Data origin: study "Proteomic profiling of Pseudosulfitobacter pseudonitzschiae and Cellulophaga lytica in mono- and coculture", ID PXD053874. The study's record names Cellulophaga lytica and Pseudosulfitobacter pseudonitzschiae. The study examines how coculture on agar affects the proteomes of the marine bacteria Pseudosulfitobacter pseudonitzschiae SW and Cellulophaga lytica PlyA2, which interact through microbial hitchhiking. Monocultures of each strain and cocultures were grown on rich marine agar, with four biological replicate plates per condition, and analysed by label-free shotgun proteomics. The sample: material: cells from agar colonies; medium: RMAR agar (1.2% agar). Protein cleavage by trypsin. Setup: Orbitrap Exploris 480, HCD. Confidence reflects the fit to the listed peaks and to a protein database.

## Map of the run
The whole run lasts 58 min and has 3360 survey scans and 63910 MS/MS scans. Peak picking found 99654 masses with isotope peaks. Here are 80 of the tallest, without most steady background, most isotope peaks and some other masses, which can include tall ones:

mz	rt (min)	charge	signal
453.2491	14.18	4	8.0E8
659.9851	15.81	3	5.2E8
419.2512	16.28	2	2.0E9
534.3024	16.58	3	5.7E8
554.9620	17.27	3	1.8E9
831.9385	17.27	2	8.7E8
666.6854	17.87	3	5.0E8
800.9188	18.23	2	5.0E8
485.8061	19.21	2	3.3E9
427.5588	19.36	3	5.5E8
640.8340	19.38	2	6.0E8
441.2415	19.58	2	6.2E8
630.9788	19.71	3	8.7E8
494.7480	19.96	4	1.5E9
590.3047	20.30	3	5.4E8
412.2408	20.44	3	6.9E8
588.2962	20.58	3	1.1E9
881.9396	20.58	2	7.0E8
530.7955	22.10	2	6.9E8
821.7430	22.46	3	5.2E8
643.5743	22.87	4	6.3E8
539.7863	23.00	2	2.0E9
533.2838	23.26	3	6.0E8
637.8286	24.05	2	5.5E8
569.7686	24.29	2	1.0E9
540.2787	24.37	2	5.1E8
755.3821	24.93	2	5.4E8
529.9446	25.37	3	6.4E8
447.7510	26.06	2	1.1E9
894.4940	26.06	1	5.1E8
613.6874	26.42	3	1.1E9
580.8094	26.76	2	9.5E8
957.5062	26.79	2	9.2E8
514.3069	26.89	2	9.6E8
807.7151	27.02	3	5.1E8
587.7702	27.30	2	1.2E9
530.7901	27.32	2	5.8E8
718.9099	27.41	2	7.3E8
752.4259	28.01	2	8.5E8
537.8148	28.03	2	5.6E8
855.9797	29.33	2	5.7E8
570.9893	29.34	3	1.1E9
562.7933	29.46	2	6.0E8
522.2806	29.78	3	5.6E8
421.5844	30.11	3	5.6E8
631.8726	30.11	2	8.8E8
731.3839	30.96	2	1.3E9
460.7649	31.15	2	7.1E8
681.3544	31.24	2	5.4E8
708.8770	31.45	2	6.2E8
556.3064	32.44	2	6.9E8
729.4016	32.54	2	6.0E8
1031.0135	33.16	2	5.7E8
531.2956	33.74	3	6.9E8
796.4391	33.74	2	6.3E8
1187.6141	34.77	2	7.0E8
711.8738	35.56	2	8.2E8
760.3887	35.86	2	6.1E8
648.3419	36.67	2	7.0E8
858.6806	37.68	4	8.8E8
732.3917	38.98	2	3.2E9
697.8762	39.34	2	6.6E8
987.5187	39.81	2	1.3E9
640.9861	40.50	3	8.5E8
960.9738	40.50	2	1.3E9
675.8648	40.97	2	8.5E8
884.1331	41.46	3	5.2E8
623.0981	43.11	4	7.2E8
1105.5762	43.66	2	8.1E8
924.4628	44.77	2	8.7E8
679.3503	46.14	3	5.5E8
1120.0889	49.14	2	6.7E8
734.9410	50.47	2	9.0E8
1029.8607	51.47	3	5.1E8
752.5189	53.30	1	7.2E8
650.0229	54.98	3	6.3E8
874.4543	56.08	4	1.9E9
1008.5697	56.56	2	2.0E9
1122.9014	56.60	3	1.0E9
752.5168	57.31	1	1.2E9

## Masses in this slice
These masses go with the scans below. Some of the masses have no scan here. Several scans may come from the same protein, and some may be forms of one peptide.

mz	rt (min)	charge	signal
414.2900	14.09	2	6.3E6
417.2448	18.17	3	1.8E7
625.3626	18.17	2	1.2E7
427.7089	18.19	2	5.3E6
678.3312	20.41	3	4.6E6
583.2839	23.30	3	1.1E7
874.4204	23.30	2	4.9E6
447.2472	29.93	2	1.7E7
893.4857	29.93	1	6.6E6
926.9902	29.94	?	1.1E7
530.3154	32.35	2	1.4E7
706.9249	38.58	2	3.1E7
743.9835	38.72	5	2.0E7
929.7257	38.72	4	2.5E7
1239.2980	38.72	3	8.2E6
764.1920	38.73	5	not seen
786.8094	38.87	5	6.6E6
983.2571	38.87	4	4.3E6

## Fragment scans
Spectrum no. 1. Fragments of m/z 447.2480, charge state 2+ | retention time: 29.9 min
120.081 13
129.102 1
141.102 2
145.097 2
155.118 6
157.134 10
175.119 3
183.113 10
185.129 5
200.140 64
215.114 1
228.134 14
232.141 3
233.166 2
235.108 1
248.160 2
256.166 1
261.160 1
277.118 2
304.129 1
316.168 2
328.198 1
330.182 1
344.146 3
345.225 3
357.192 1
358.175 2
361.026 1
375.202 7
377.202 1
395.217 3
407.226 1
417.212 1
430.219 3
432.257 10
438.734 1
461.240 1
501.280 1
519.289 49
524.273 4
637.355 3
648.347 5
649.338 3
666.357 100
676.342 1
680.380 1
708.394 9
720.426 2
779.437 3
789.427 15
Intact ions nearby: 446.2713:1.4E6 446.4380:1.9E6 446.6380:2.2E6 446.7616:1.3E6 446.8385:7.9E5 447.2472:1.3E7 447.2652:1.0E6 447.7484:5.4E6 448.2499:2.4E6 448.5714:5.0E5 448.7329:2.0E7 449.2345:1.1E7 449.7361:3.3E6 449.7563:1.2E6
Assigned peaks:
175.12  y1 +R
232.14  y2 +G
345.23  y3 +I
432.26  y4 +S
519.29  y5 +S
666.36  y6 +F
779.44  y7 +L
228.13  b2 +NL
375.20  b3 +F
215.11  y2-NH3
328.20  y3-NH3
501.28  y5-H2O
648.35  y6-H2O
357.19  b3-H2O
358.18  b3-NH3
200.14  a2
438.73  parent-NH3++
233.17  int(LF-CO)
235.11  int(FS)
261.16  int(LF)
120.08  Imm-F
Top candidate: NLFSSIGR (0.99)
Probable second peptide in the scan: ALAIFETK/2 at m/z 446.76, with b2 185.13, y2 248.16, b3 256.17, y3 377.20, y4 524.27, y5 637.36, y6 708.39

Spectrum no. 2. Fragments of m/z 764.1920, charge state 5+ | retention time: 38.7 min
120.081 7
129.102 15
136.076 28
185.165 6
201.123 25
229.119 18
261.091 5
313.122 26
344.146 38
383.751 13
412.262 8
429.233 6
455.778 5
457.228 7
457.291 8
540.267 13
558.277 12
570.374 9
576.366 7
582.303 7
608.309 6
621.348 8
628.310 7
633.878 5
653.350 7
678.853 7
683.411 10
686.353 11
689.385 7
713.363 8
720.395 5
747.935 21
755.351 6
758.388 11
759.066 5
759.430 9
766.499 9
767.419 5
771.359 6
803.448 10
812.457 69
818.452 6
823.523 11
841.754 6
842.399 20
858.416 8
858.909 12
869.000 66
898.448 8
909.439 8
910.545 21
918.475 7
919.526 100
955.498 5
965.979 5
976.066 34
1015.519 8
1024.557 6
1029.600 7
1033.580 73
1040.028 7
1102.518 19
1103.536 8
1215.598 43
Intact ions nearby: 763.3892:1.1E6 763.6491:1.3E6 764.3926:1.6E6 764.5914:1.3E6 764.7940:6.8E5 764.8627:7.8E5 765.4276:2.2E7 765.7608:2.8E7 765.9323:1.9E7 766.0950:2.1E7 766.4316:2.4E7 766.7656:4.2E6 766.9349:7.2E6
Assigned peaks: nothing assigned
Top candidate: no reliable match

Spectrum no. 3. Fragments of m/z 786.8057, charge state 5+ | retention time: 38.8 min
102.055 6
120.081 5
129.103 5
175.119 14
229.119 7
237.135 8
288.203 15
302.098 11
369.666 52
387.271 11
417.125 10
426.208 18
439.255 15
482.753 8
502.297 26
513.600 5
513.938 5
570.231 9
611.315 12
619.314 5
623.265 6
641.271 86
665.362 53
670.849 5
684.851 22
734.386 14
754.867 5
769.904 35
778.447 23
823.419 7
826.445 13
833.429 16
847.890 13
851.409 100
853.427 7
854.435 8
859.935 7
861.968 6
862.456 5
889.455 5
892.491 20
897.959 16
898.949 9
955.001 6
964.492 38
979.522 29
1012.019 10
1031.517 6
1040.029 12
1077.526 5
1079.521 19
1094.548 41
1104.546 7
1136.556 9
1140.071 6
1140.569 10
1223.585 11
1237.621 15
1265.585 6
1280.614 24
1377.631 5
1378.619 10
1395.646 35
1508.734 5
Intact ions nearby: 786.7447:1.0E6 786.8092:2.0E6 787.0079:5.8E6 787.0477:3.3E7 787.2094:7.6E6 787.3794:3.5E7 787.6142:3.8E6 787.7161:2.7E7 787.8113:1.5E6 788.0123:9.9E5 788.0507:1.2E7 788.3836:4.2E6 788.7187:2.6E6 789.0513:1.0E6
Assigned peaks:
854.44  y7
1140.57  y10 +QGT
1237.62  y11 +P
619.31  y11++
833.43  y15++
897.96  y16++ +E
1040.03  y19++ +GNL
1104.55  y20++ +E
1140.07  y21++ +A
611.32  b12++
684.85  b13++ +F
734.39  b14++ +V
769.90  b15++ +A
513.60  b15+++
826.45  b16++ +L
861.97  b17++ +A
955.00  b19++ +EG
1012.02  b20++ +N
129.10  y1-H2O
1031.52  y19-NH3++
102.06  Imm-E
120.08  Imm-F
513.94  b15+++ M+1
Top candidate: LTHDKTPGTVGNFVALAEGNLENSVKPQGTPYYNGLK (0.90)
Probable second peptide in the scan: HVSMDAPLIDGEDSNLYDVLR/3 at m/z 787.05, with y1 175.12, b2 237.14, y2 288.20, y3 387.27, y4 502.30, b5 570.23, b6 641.27, y5 665.36, y6 778.45, b8 851.41, y7 892.49, b9 964.49, y8 979.52, b10 1079.52, y9 1094.55, y10 1223.59, b12 1265.59, y11 1280.61, y12 1395.65, y13 1508.73

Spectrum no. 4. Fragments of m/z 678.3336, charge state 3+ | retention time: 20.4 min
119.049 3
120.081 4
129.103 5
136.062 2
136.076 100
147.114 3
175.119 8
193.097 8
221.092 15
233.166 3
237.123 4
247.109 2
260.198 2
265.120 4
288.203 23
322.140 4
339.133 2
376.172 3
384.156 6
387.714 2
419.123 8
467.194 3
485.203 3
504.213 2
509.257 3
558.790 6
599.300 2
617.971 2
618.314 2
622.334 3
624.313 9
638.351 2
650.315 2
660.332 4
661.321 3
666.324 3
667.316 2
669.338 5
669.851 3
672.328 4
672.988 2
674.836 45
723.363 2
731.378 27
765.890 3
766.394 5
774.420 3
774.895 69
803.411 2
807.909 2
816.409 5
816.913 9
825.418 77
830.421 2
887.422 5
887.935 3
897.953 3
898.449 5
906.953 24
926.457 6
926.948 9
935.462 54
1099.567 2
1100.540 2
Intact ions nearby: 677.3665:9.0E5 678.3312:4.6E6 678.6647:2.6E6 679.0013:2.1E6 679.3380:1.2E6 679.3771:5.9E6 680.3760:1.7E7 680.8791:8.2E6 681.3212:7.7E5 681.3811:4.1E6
Assigned peaks:
175.12  y1 +R
774.42  y6
387.71  y6++
509.26  y8++ +NE
558.79  y9++ +V
624.31  y10++ +M
674.84  y11++ +T
731.38  y12++ +I
774.90  y13++ +S
825.42  y14++ +T
906.95  y15++ +Y
935.46  y16++ +G
221.09  b2 +YG
384.16  b3 +Y
485.20  b4 +T
666.32  y11-NH3++
765.89  y13-H2O++
816.41  y14-H2O++
926.46  y16-H2O++
926.95  y16-NH3++
467.19  b4-H2O
193.10  a2
672.33  parent-H2O+++
237.12  int(YT-CO)
247.11  int(YT-H2O)
265.12  int(YT)
322.14  int(GYT)
136.08  Imm-Y
766.39  y13-H2O++ M+1
Top candidate: YGYTSITMVNEKGERER (0.99)

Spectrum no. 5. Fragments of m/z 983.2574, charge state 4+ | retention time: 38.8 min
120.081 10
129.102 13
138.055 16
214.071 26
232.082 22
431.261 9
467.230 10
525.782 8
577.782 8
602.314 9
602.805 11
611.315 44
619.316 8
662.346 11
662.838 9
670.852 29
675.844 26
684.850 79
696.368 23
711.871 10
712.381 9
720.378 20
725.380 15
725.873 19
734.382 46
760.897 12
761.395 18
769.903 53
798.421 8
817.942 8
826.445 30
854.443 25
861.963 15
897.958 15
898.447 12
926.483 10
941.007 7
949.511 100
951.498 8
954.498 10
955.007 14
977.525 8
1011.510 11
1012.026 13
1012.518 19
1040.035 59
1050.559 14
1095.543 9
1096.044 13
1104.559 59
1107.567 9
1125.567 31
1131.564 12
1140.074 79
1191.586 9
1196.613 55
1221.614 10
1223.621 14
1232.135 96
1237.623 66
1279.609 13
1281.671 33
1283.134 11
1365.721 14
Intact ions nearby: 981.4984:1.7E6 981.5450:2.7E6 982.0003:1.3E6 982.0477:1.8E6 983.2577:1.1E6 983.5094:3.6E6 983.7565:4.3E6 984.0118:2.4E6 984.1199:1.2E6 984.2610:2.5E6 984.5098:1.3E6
Same neutral mass as scan 3, at another charge and at about the same time. Shared peaks include scan 3's b20++, y7, y11, y11++, y16++, y19++, y20++ and y21++.
Assigned peaks:
431.26  y4
854.44  y7 +PYY
1012.52  y9 +GT
1237.62  y11 +PQ
619.32  y11++
1365.72  y12 +K
897.96  y16++
954.50  y17++ +L
1011.51  y18++ +N
1040.04  y19++ +G
1104.56  y20++ +E
1140.07  y21++ +A
1196.61  y22++ +L
1232.14  y23++ +A
1281.67  y24++ +V
467.23  b4
696.37  b6 +KT
951.50  b9 +PGT
1050.56  b10 +V
525.78  b10++
1107.57  b11 +G
1221.61  b12 +N
611.32  b12++
684.85  b13++ +F
734.38  b14++ +V
769.90  b15++ +A
826.45  b16++ +L
861.96  b17++ +A
926.48  b18++ +E
955.01  b19++ +G
1012.03  b20++ +N
1283.13  b25++
129.10  y1-H2O
1095.54  y20-H2O++
1096.04  y20-NH3++
1131.56  y21-NH3++
1223.62  y23-NH3++
602.31  b12-H2O++
602.81  b12-NH3++
675.84  b13-H2O++
725.38  b14-H2O++
725.87  b14-NH3++
760.90  b15-H2O++
761.40  b15-NH3++
817.94  b16-NH3++
120.08  Imm-F
Top candidate: LTHDKTPGTVGNFVALAEGNLENSVKPQGTPYYNGLK (0.99)

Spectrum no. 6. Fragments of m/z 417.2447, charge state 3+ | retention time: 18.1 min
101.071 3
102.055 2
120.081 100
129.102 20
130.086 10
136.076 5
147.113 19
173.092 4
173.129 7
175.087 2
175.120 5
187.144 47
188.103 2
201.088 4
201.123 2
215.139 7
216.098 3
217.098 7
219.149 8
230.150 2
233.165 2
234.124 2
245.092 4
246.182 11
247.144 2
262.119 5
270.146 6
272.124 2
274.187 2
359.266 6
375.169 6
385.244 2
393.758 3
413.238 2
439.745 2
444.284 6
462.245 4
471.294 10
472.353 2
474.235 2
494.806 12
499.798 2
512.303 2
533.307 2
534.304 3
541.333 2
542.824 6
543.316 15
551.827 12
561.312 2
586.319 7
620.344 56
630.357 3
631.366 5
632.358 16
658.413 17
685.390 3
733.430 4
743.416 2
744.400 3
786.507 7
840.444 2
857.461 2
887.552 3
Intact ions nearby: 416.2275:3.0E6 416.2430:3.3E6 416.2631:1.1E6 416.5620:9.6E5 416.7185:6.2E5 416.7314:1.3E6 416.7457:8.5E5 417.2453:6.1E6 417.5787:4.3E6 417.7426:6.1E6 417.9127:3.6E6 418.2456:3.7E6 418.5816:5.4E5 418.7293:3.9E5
Assigned peaks:
147.11  y1 +K
246.18  y2 +V
359.27  y3 +L
472.35  y4 +I
658.41  y6 +GE
786.51  y7 +K
393.76  y7++
887.55  y8 +T
444.28  y8++
494.81  y9++ +T
551.83  y10++ +N
262.12  b2 +FN
129.10  y1-H2O
130.09  y1-NH3
385.24  y7-NH3++
542.82  y10-H2O++
543.32  y10-NH3++
245.09  b2-NH3
234.12  a2
188.10  int(NT-CO)
216.10  int(NT)
230.15  int(TK)
413.24  int(GEIL)
102.06  Imm-E
120.08  Imm-F
Top candidate: FNTTKGEILVK (0.99)

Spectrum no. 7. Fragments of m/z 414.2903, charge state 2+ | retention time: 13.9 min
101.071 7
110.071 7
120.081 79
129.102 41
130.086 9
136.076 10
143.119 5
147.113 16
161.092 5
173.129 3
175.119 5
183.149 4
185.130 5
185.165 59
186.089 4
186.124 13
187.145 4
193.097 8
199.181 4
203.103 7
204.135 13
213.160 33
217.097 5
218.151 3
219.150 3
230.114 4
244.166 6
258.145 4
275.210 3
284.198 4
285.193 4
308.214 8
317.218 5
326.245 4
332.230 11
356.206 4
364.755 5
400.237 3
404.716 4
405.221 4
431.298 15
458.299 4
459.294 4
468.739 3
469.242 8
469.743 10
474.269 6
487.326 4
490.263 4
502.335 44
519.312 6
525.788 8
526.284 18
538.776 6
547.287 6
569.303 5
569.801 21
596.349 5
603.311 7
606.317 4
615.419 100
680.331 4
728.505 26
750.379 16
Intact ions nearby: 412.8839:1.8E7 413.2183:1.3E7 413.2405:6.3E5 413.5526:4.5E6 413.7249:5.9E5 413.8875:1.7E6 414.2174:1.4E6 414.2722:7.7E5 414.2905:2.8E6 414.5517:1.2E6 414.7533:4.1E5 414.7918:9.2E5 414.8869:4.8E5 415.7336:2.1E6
Assigned peaks:
147.11  y1 +K
275.21  y2 +K
332.23  y3 +G
431.30  y4 +V
502.34  y5 +A
615.42  y6 +I
308.21  y6++
728.51  y7 +L
364.76  y7++
213.16  b2 +VL
326.25  b3 +I
129.10  y1-H2O
130.09  y1-NH3
185.17  a2
185.13  int(IA)
186.12  int(GK)
284.20  int(IAV)
285.19  int(VGK)
Top candidate: VLIAVGKK (0.99)

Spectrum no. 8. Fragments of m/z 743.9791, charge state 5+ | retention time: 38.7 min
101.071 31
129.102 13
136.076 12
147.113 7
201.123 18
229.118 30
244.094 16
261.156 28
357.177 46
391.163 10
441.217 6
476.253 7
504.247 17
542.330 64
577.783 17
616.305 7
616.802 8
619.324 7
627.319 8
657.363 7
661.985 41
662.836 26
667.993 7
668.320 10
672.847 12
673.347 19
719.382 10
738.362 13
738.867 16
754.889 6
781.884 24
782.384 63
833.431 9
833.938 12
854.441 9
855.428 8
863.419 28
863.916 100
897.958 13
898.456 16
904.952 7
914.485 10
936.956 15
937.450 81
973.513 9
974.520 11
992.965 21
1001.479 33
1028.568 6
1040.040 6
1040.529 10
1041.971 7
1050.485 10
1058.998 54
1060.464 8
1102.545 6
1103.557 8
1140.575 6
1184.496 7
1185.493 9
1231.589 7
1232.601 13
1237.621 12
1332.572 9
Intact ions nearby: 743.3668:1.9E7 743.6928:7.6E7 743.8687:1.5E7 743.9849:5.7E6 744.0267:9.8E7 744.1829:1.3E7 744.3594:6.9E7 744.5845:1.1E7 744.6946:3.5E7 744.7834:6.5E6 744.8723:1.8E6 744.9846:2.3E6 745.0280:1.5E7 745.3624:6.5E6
Relative to scan 3, the neutral mass is about 214.13 Da lighter. The peaks in common include that scan's y7, y10, y11, y11++, y15++, y16++ and y19++. Moved by the same mass, divided by the ion's charge: that scan's b12++ to 504.25 (b10++ here), b13++ to 577.78 (b11++ here), b14++ to 627.32 (b12++ here), b15++ to 662.84 (b13++ here), b16++ to 719.38 (b14++ here).
Assigned peaks:
147.11  y1 +K
854.44  y7
1140.58  y10 +QGT
1237.62  y11 +P
619.32  y11++
833.43  y15++
897.96  y16++ +E
1040.04  y19++ +GNL
504.25  b10++
577.78  b11++ +F
627.32  b12++ +V
662.84  b13++ +A
719.38  b14++ +L
754.89  b15++ +A
904.95  b18++ +EGN
129.10  y1-H2O
101.07  Imm-Q
136.08  Imm-Y
833.94  y15++ M+1
898.46  y16++ M+1
Top candidate: HDKTPGTVGNFVALAEGNLENSVKPQGTPYYNGLK (0.90)

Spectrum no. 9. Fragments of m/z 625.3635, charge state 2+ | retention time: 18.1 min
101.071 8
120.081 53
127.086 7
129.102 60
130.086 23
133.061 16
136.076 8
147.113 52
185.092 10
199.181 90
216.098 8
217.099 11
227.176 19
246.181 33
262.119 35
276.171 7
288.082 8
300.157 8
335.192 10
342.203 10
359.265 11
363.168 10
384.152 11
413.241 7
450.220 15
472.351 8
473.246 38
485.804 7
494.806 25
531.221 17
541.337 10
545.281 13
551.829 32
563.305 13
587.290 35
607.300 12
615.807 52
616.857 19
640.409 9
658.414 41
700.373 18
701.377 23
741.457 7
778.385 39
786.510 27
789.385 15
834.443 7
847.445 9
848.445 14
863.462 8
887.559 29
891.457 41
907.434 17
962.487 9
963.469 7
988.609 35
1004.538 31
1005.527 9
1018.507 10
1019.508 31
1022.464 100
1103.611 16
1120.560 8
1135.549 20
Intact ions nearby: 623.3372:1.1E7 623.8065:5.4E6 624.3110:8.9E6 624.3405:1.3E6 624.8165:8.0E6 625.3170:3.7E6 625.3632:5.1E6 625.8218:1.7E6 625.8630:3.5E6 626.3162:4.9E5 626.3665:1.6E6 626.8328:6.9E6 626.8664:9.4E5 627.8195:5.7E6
The same neutral mass as scan 6, at another charge and at about the same time. The peaks in common include that scan's y2, y3, y4, y6, y7, y8, y9++ and y10++.
Assigned peaks:
147.11  y1 +K
246.18  y2 +V
359.27  y3 +L
472.35  y4 +I
658.41  y6 +GE
786.51  y7 +K
887.56  y8 +T
988.61  y9 +T
494.81  y9++
551.83  y10++ +N
262.12  b2 +FN
363.17  b3 +T
891.46  b8
1004.54  b9 +L
1103.61  b10 +V
129.10  y1-H2O
130.09  y1-NH3
640.41  y6-H2O
485.80  y9-H2O++
863.46  a8
199.18  int(IL-CO)
216.10  int(NT)
227.18  int(IL)
300.16  int(GEI)
413.24  int(GEIL)
120.08  Imm-F
Top candidate: FNTTKGEILVK (0.99)
Probable second peptide in the scan: QTGNFINPSNR/2 at m/z 624.31, with y4 473.25, y5 587.29, y6 700.37, y7 847.45, y9 1018.51

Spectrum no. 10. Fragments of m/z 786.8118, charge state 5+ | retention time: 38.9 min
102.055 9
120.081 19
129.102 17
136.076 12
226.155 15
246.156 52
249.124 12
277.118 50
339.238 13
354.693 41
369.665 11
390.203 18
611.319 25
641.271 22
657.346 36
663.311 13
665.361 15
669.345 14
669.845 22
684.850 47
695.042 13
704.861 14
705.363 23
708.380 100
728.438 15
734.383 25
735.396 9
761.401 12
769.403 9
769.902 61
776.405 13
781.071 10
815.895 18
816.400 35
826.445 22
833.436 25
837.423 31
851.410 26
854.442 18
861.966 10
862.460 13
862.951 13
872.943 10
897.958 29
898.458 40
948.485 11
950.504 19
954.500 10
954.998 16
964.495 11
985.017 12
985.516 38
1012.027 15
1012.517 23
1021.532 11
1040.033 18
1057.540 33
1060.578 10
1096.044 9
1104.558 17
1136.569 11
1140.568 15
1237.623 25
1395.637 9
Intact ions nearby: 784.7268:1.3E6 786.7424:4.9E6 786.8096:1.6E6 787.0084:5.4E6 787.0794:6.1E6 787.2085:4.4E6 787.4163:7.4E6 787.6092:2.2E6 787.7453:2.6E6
Same neutral mass as scan 5, at another charge and at about the same time. Shared peaks include scan 5's b20++, y7, y9, y11, y16++, y17++, y19++ and y20++.
Assigned peaks:
854.44  y7
1012.52  y9 +GT
1140.57  y10 +Q
1237.62  y11 +P
776.41  y14++ +SVK
833.44  y15++ +N
897.96  y16++ +E
954.50  y17++ +L
1040.03  y19++ +GN
1104.56  y20++ +E
611.32  b12++
684.85  b13++ +F
734.38  b14++ +V
769.90  b15++ +A
826.45  b16++ +L
861.97  b17++ +A
955.00  b19++ +EG
1012.03  b20++ +N
129.10  y1-H2O
837.42  y7-NH3
1096.04  y20-NH3++
102.06  Imm-E
120.08  Imm-F
136.08  Imm-Y
862.46  b17++ M+1
898.46  y16++ M+1
Top candidate: LTHDKTPGTVGNFVALAEGNLENSVKPQGTPYYNGLK (0.90)
Probable second peptide in the scan: HVSMDAPLIDGEDSNLYDVLR/3 at m/z 787.05, with b6 641.27, y5 665.36, b8 851.41, b9 964.50, y12 1395.64

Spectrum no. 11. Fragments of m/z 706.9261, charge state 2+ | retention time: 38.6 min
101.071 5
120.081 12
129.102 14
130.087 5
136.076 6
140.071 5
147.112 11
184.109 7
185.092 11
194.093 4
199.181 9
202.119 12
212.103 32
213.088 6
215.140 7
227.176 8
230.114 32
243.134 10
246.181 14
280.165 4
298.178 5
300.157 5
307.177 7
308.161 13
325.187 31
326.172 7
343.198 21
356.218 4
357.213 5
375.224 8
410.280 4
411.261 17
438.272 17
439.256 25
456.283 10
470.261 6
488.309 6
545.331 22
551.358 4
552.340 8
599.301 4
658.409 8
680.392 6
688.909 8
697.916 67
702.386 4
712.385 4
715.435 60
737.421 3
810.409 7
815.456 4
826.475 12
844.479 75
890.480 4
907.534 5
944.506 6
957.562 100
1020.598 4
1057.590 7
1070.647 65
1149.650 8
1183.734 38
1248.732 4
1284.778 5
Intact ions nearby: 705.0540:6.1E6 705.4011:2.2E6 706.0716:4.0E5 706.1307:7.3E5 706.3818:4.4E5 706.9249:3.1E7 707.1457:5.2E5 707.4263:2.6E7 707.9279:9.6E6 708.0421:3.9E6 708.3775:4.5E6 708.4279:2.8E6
Assigned peaks:
147.11  y1 +K
246.18  y2 +V
375.22  y3 +E
488.31  y4 +L
545.33  y5 +G
658.41  y6 +L
715.44  y7 +G
844.48  y8 +E
957.56  y9 +I
1070.65  y10 +I
1183.73  y11 +I
1284.78  y12 +T
230.11  b2 +QT
343.20  b3 +I
456.28  b4 +I
129.10  y1-H2O
130.09  y1-NH3
357.21  y3-H2O
826.48  y8-H2O
212.10  b2-H2O
213.09  b2-NH3
325.19  b3-H2O
326.17  b3-NH3
438.27  b4-H2O
439.26  b4-NH3
551.36  b5-H2O
552.34  b5-NH3
680.39  b6-H2O
737.42  b7-H2O
907.53  b9-H2O
1149.65  b11-H2O
1248.73  b12-H2O
101.07  a1
202.12  a2
697.92  parent-H2O++
199.18  int(II-CO)
215.14  int(TI)
227.18  int(II)
243.13  int(IE)
300.16  int(IEG)
356.22  int(IIE)
Top candidate: QTIIIEGLGLEVK (0.99)

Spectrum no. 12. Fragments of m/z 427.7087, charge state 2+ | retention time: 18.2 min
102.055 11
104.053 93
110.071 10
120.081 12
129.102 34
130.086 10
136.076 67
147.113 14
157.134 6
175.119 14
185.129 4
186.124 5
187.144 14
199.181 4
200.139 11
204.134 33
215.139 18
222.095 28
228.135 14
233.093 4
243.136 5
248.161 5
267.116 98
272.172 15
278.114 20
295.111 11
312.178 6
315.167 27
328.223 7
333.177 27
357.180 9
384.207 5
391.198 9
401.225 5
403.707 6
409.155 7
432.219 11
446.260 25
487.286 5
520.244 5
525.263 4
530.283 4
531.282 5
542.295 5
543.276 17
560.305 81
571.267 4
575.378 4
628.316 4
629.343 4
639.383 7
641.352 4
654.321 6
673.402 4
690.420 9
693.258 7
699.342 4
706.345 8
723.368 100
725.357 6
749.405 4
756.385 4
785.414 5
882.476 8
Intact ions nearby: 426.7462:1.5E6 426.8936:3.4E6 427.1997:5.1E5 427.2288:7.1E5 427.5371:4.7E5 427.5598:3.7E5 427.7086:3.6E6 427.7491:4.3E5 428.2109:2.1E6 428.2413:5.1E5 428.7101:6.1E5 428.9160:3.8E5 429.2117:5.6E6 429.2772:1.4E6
Assigned peaks:
147.11  y1 +K
204.13  y2 +G
333.18  y3 +E
446.26  y4 +L
560.31  y5 +N
723.37  y6 +Y
295.11  b2 +MY
409.16  b3 +N
129.10  y1-H2O
130.09  y1-NH3
186.12  y2-H2O
315.17  y3-H2O
542.30  y5-H2O
543.28  y5-NH3
706.35  y6-NH3
267.12  a2
200.14  int(NL-CO)
215.14  int(LE-CO)
228.14  int(NL)
243.14  int(LE)
278.11  int(YN)
357.18  int(NLE)
391.20  int(YNL)
520.24  int(YNLE)
102.06  Imm-E
104.05  Imm-M
136.08  Imm-Y
Top candidate: MYNLEGK (0.99)

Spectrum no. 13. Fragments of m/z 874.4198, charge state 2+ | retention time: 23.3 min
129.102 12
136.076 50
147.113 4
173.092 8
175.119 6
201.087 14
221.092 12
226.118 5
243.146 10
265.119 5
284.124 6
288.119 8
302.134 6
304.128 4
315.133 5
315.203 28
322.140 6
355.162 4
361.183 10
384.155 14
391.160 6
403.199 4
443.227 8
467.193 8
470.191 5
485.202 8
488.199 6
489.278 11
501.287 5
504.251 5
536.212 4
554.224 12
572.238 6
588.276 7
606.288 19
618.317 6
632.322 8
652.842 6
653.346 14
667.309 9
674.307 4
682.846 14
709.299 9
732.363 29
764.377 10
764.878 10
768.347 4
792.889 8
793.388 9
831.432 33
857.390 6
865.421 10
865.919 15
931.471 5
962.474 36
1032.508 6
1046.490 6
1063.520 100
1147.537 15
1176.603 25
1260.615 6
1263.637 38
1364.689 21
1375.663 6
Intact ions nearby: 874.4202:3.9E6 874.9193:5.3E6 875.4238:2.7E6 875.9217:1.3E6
Against scan 4, this peptide measures about 285.15 Da lighter. The peaks in common include scan 4's b2, b3, b4 and y1. Moved by the same mass, divided by the ion's charge: scan 4's y6 to 489.28 (y4 here), y13++ to 632.32 (y11++ here), y14++ to 682.85 (y12++ here), y15++ to 764.38 (y13++ here), y16++ to 792.89 (y14++ here).
Assigned peaks:
175.12  y1 +R
361.18  y3 +GE
489.28  y4 +K
618.32  y5 +E
732.36  y6 +N
831.43  y7 +V
962.47  y8 +M
1063.52  y9 +T
1176.60  y10 +I
1263.64  y11 +S
632.32  y11++
1364.69  y12 +T
682.85  y12++
764.38  y13++ +Y
792.89  y14++ +G
221.09  b2 +YG
384.16  b3 +Y
485.20  b4 +T
572.24  b5 +S
1046.49  y9-NH3
467.19  b4-H2O
554.22  b5-H2O
667.31  b6-H2O
865.42  parent-H2O++
265.12  int(YT)
304.13  int(GYT-H2O)
322.14  int(GYT)
136.08  Imm-Y
764.88  y13++ M+1
793.39  y14++ M+1
865.92  parent-H2O++ M+1
Top candidate: YGYTSITMVNEKGER (0.99)
Probable second peptide in the scan: AETADIDTTNNTWPAK/2 at m/z 874.41, with y1 147.11, b2 201.09, b3 302.13, y3 315.20, b5 488.20, y9 1032.51, y10 1147.54, y11 1260.62

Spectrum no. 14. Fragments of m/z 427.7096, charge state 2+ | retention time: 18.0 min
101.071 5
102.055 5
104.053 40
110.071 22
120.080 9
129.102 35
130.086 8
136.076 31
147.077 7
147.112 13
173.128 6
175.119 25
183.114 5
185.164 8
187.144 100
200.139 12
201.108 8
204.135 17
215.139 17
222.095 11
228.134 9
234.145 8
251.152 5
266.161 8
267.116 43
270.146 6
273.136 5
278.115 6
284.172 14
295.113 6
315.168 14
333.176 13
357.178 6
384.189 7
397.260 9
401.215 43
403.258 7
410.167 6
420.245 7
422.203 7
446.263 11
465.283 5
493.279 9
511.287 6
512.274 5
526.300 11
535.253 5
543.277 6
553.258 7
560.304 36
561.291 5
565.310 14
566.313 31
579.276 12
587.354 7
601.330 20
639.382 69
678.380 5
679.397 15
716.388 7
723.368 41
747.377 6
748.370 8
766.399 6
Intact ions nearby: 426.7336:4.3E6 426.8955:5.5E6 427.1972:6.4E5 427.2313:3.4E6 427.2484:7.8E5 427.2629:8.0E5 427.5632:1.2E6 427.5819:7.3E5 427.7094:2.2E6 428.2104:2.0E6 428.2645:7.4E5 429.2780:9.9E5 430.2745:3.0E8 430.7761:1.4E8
The same precursor as scan 12 and at about the same time. The peaks in common include scan 12's b2, y1, y2, y3, y4, y5 and y6.
Assigned peaks:
147.11  y1 +K
204.14  y2 +G
333.18  y3 +E
446.26  y4 +L
560.30  y5 +N
723.37  y6 +Y
295.11  b2 +MY
129.10  y1-H2O
130.09  y1-NH3
315.17  y3-H2O
543.28  y5-NH3
267.12  a2
357.18  int(NLE)
102.06  Imm-E
104.05  Imm-M
136.08  Imm-Y
Top candidate: MYNLEGK (0.99)

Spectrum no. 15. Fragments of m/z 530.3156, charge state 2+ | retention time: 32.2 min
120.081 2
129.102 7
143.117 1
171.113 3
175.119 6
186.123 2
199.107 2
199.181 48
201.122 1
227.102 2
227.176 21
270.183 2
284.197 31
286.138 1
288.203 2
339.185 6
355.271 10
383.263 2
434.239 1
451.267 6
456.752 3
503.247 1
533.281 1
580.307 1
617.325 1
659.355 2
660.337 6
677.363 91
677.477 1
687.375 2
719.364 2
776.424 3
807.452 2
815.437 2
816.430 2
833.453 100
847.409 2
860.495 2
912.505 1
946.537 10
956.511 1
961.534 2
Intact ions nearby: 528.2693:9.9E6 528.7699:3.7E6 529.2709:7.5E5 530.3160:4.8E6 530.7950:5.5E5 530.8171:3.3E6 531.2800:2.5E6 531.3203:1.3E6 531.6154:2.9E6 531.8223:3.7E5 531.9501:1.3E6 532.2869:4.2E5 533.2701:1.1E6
Assigned peaks:
175.12  y1 +R
451.27  y3 +LY
580.31  y4 +E
677.36  y5 +P
339.19  y5++
776.42  y6 +V
833.45  y7 +G
946.54  y8 +I
227.18  b2 +II
284.20  b3 +G
383.26  b4 +V
434.24  y3-NH3
659.36  y5-H2O
660.34  y5-NH3
815.44  y7-H2O
816.43  y7-NH3
199.18  a2
355.27  a4
143.12  int(IG-CO)
171.11  int(IG)
199.11  int(PE-CO)
227.10  int(PE)
270.18  int(IGV)
503.25  int(PELY)
Top candidate: IIGVPELYR (0.98)

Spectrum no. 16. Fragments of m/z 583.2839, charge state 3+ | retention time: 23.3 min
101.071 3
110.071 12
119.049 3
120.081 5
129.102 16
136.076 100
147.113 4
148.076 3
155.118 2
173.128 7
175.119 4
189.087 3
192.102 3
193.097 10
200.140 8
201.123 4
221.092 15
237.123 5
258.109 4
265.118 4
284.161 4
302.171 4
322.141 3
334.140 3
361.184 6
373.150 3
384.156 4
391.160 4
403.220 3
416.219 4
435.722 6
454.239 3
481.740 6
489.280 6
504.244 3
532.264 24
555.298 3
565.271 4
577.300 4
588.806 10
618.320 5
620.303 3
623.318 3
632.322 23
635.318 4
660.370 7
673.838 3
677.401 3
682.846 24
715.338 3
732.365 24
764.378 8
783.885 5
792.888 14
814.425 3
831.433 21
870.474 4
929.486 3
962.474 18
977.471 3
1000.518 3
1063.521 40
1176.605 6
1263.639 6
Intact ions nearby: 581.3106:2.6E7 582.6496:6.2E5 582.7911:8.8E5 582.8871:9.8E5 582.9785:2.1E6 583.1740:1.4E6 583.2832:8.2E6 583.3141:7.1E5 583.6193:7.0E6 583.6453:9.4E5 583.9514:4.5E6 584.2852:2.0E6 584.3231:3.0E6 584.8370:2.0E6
The same neutral mass as scan 13, in a different charge state and at about the same time. The peaks in common include scan 13's y8, y9, y10, y11, y11++, y12++, y13++ and y14++.
Assigned peaks:
175.12  y1 +R
361.18  y3 +GE
489.28  y4 +K
618.32  y5 +E
732.37  y6 +N
831.43  y7 +V
416.22  y7++
962.47  y8 +M
481.74  y8++
1063.52  y9 +T
532.26  y9++
1176.61  y10 +I
588.81  y10++
1263.64  y11 +S
632.32  y11++
682.85  y12++ +T
764.38  y13++ +Y
792.89  y14++ +G
221.09  b2 +YG
384.16  b3 +Y
715.34  y6-NH3
623.32  y11-H2O++
673.84  y12-H2O++
783.89  y14-H2O++
193.10  a2
173.13  int(SI-CO)
189.09  int(TS)
201.12  int(SI)
237.12  int(YT-CO)
265.12  int(YT)
284.16  int(TSI-H2O)
302.17  int(TSI)
322.14  int(GYT)
403.22  int(TSIT)
136.08  Imm-Y
Top candidate: YGYTSITMVNEKGER (0.99)

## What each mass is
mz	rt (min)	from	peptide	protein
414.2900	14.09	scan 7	VLIAVGKK	HtrA2 peptidase (F0REQ1)
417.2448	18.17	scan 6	FNTTKGEILVK	Peptidyl-prolyl cis-trans isomerase (F0RG11)
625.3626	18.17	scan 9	FNTTKGEILVK	Peptidyl-prolyl cis-trans isomerase (F0RG11)
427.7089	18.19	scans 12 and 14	MYNLEGK	HtrA2 peptidase (F0REQ1)
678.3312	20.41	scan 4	YGYTSITMVNEKGERER	HtrA2 peptidase (F0REQ1)
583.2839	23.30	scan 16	YGYTSITMVNEKGER	HtrA2 peptidase (F0REQ1)
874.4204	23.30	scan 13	YGYTSITMVNEKGER	HtrA2 peptidase (F0REQ1)
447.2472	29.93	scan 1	NLFSSIGR	HtrA2 peptidase (F0REQ1)
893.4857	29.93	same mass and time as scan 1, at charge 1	NLFSSIGR	HtrA2 peptidase (F0REQ1)
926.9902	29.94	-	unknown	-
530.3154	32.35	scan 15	IIGVPELYR	HtrA2 peptidase (F0REQ1)
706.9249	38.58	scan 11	QTIIIEGLGLEVK	HtrA2 peptidase (F0REQ1)
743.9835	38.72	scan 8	HDKTPGTVGNFVALAEGNLENSVKPQGTPYYNGLK	Peptidyl-prolyl cis-trans isomerase (F0RG11)
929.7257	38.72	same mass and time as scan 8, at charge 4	HDKTPGTVGNFVALAEGNLENSVKPQGTPYYNGLK	Peptidyl-prolyl cis-trans isomerase (F0RG11)
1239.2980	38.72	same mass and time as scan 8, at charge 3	HDKTPGTVGNFVALAEGNLENSVKPQGTPYYNGLK	Peptidyl-prolyl cis-trans isomerase (F0RG11)
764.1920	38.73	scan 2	unknown	-
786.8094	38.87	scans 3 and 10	LTHDKTPGTVGNFVALAEGNLENSVKPQGTPYYNGLK	Peptidyl-prolyl cis-trans isomerase (F0RG11)
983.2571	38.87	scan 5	LTHDKTPGTVGNFVALAEGNLENSVKPQGTPYYNGLK	Peptidyl-prolyl cis-trans isomerase (F0RG11)

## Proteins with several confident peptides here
- Scans 1, 4, 7, 11, 12, 13, 14, 15 and 16: 7 peptides of HtrA2 peptidase (Celly_0008, F0REQ1). These scans cover residues 377-389, 407-430 and 440-464 of its 468 residues.
- Scans 3, 5, 6, 8, 9 and 10: 3 peptides of Peptidyl-prolyl cis-trans isomerase (Celly_0136, F0RG11). These scans cover residues 9-56 of its 310 residues.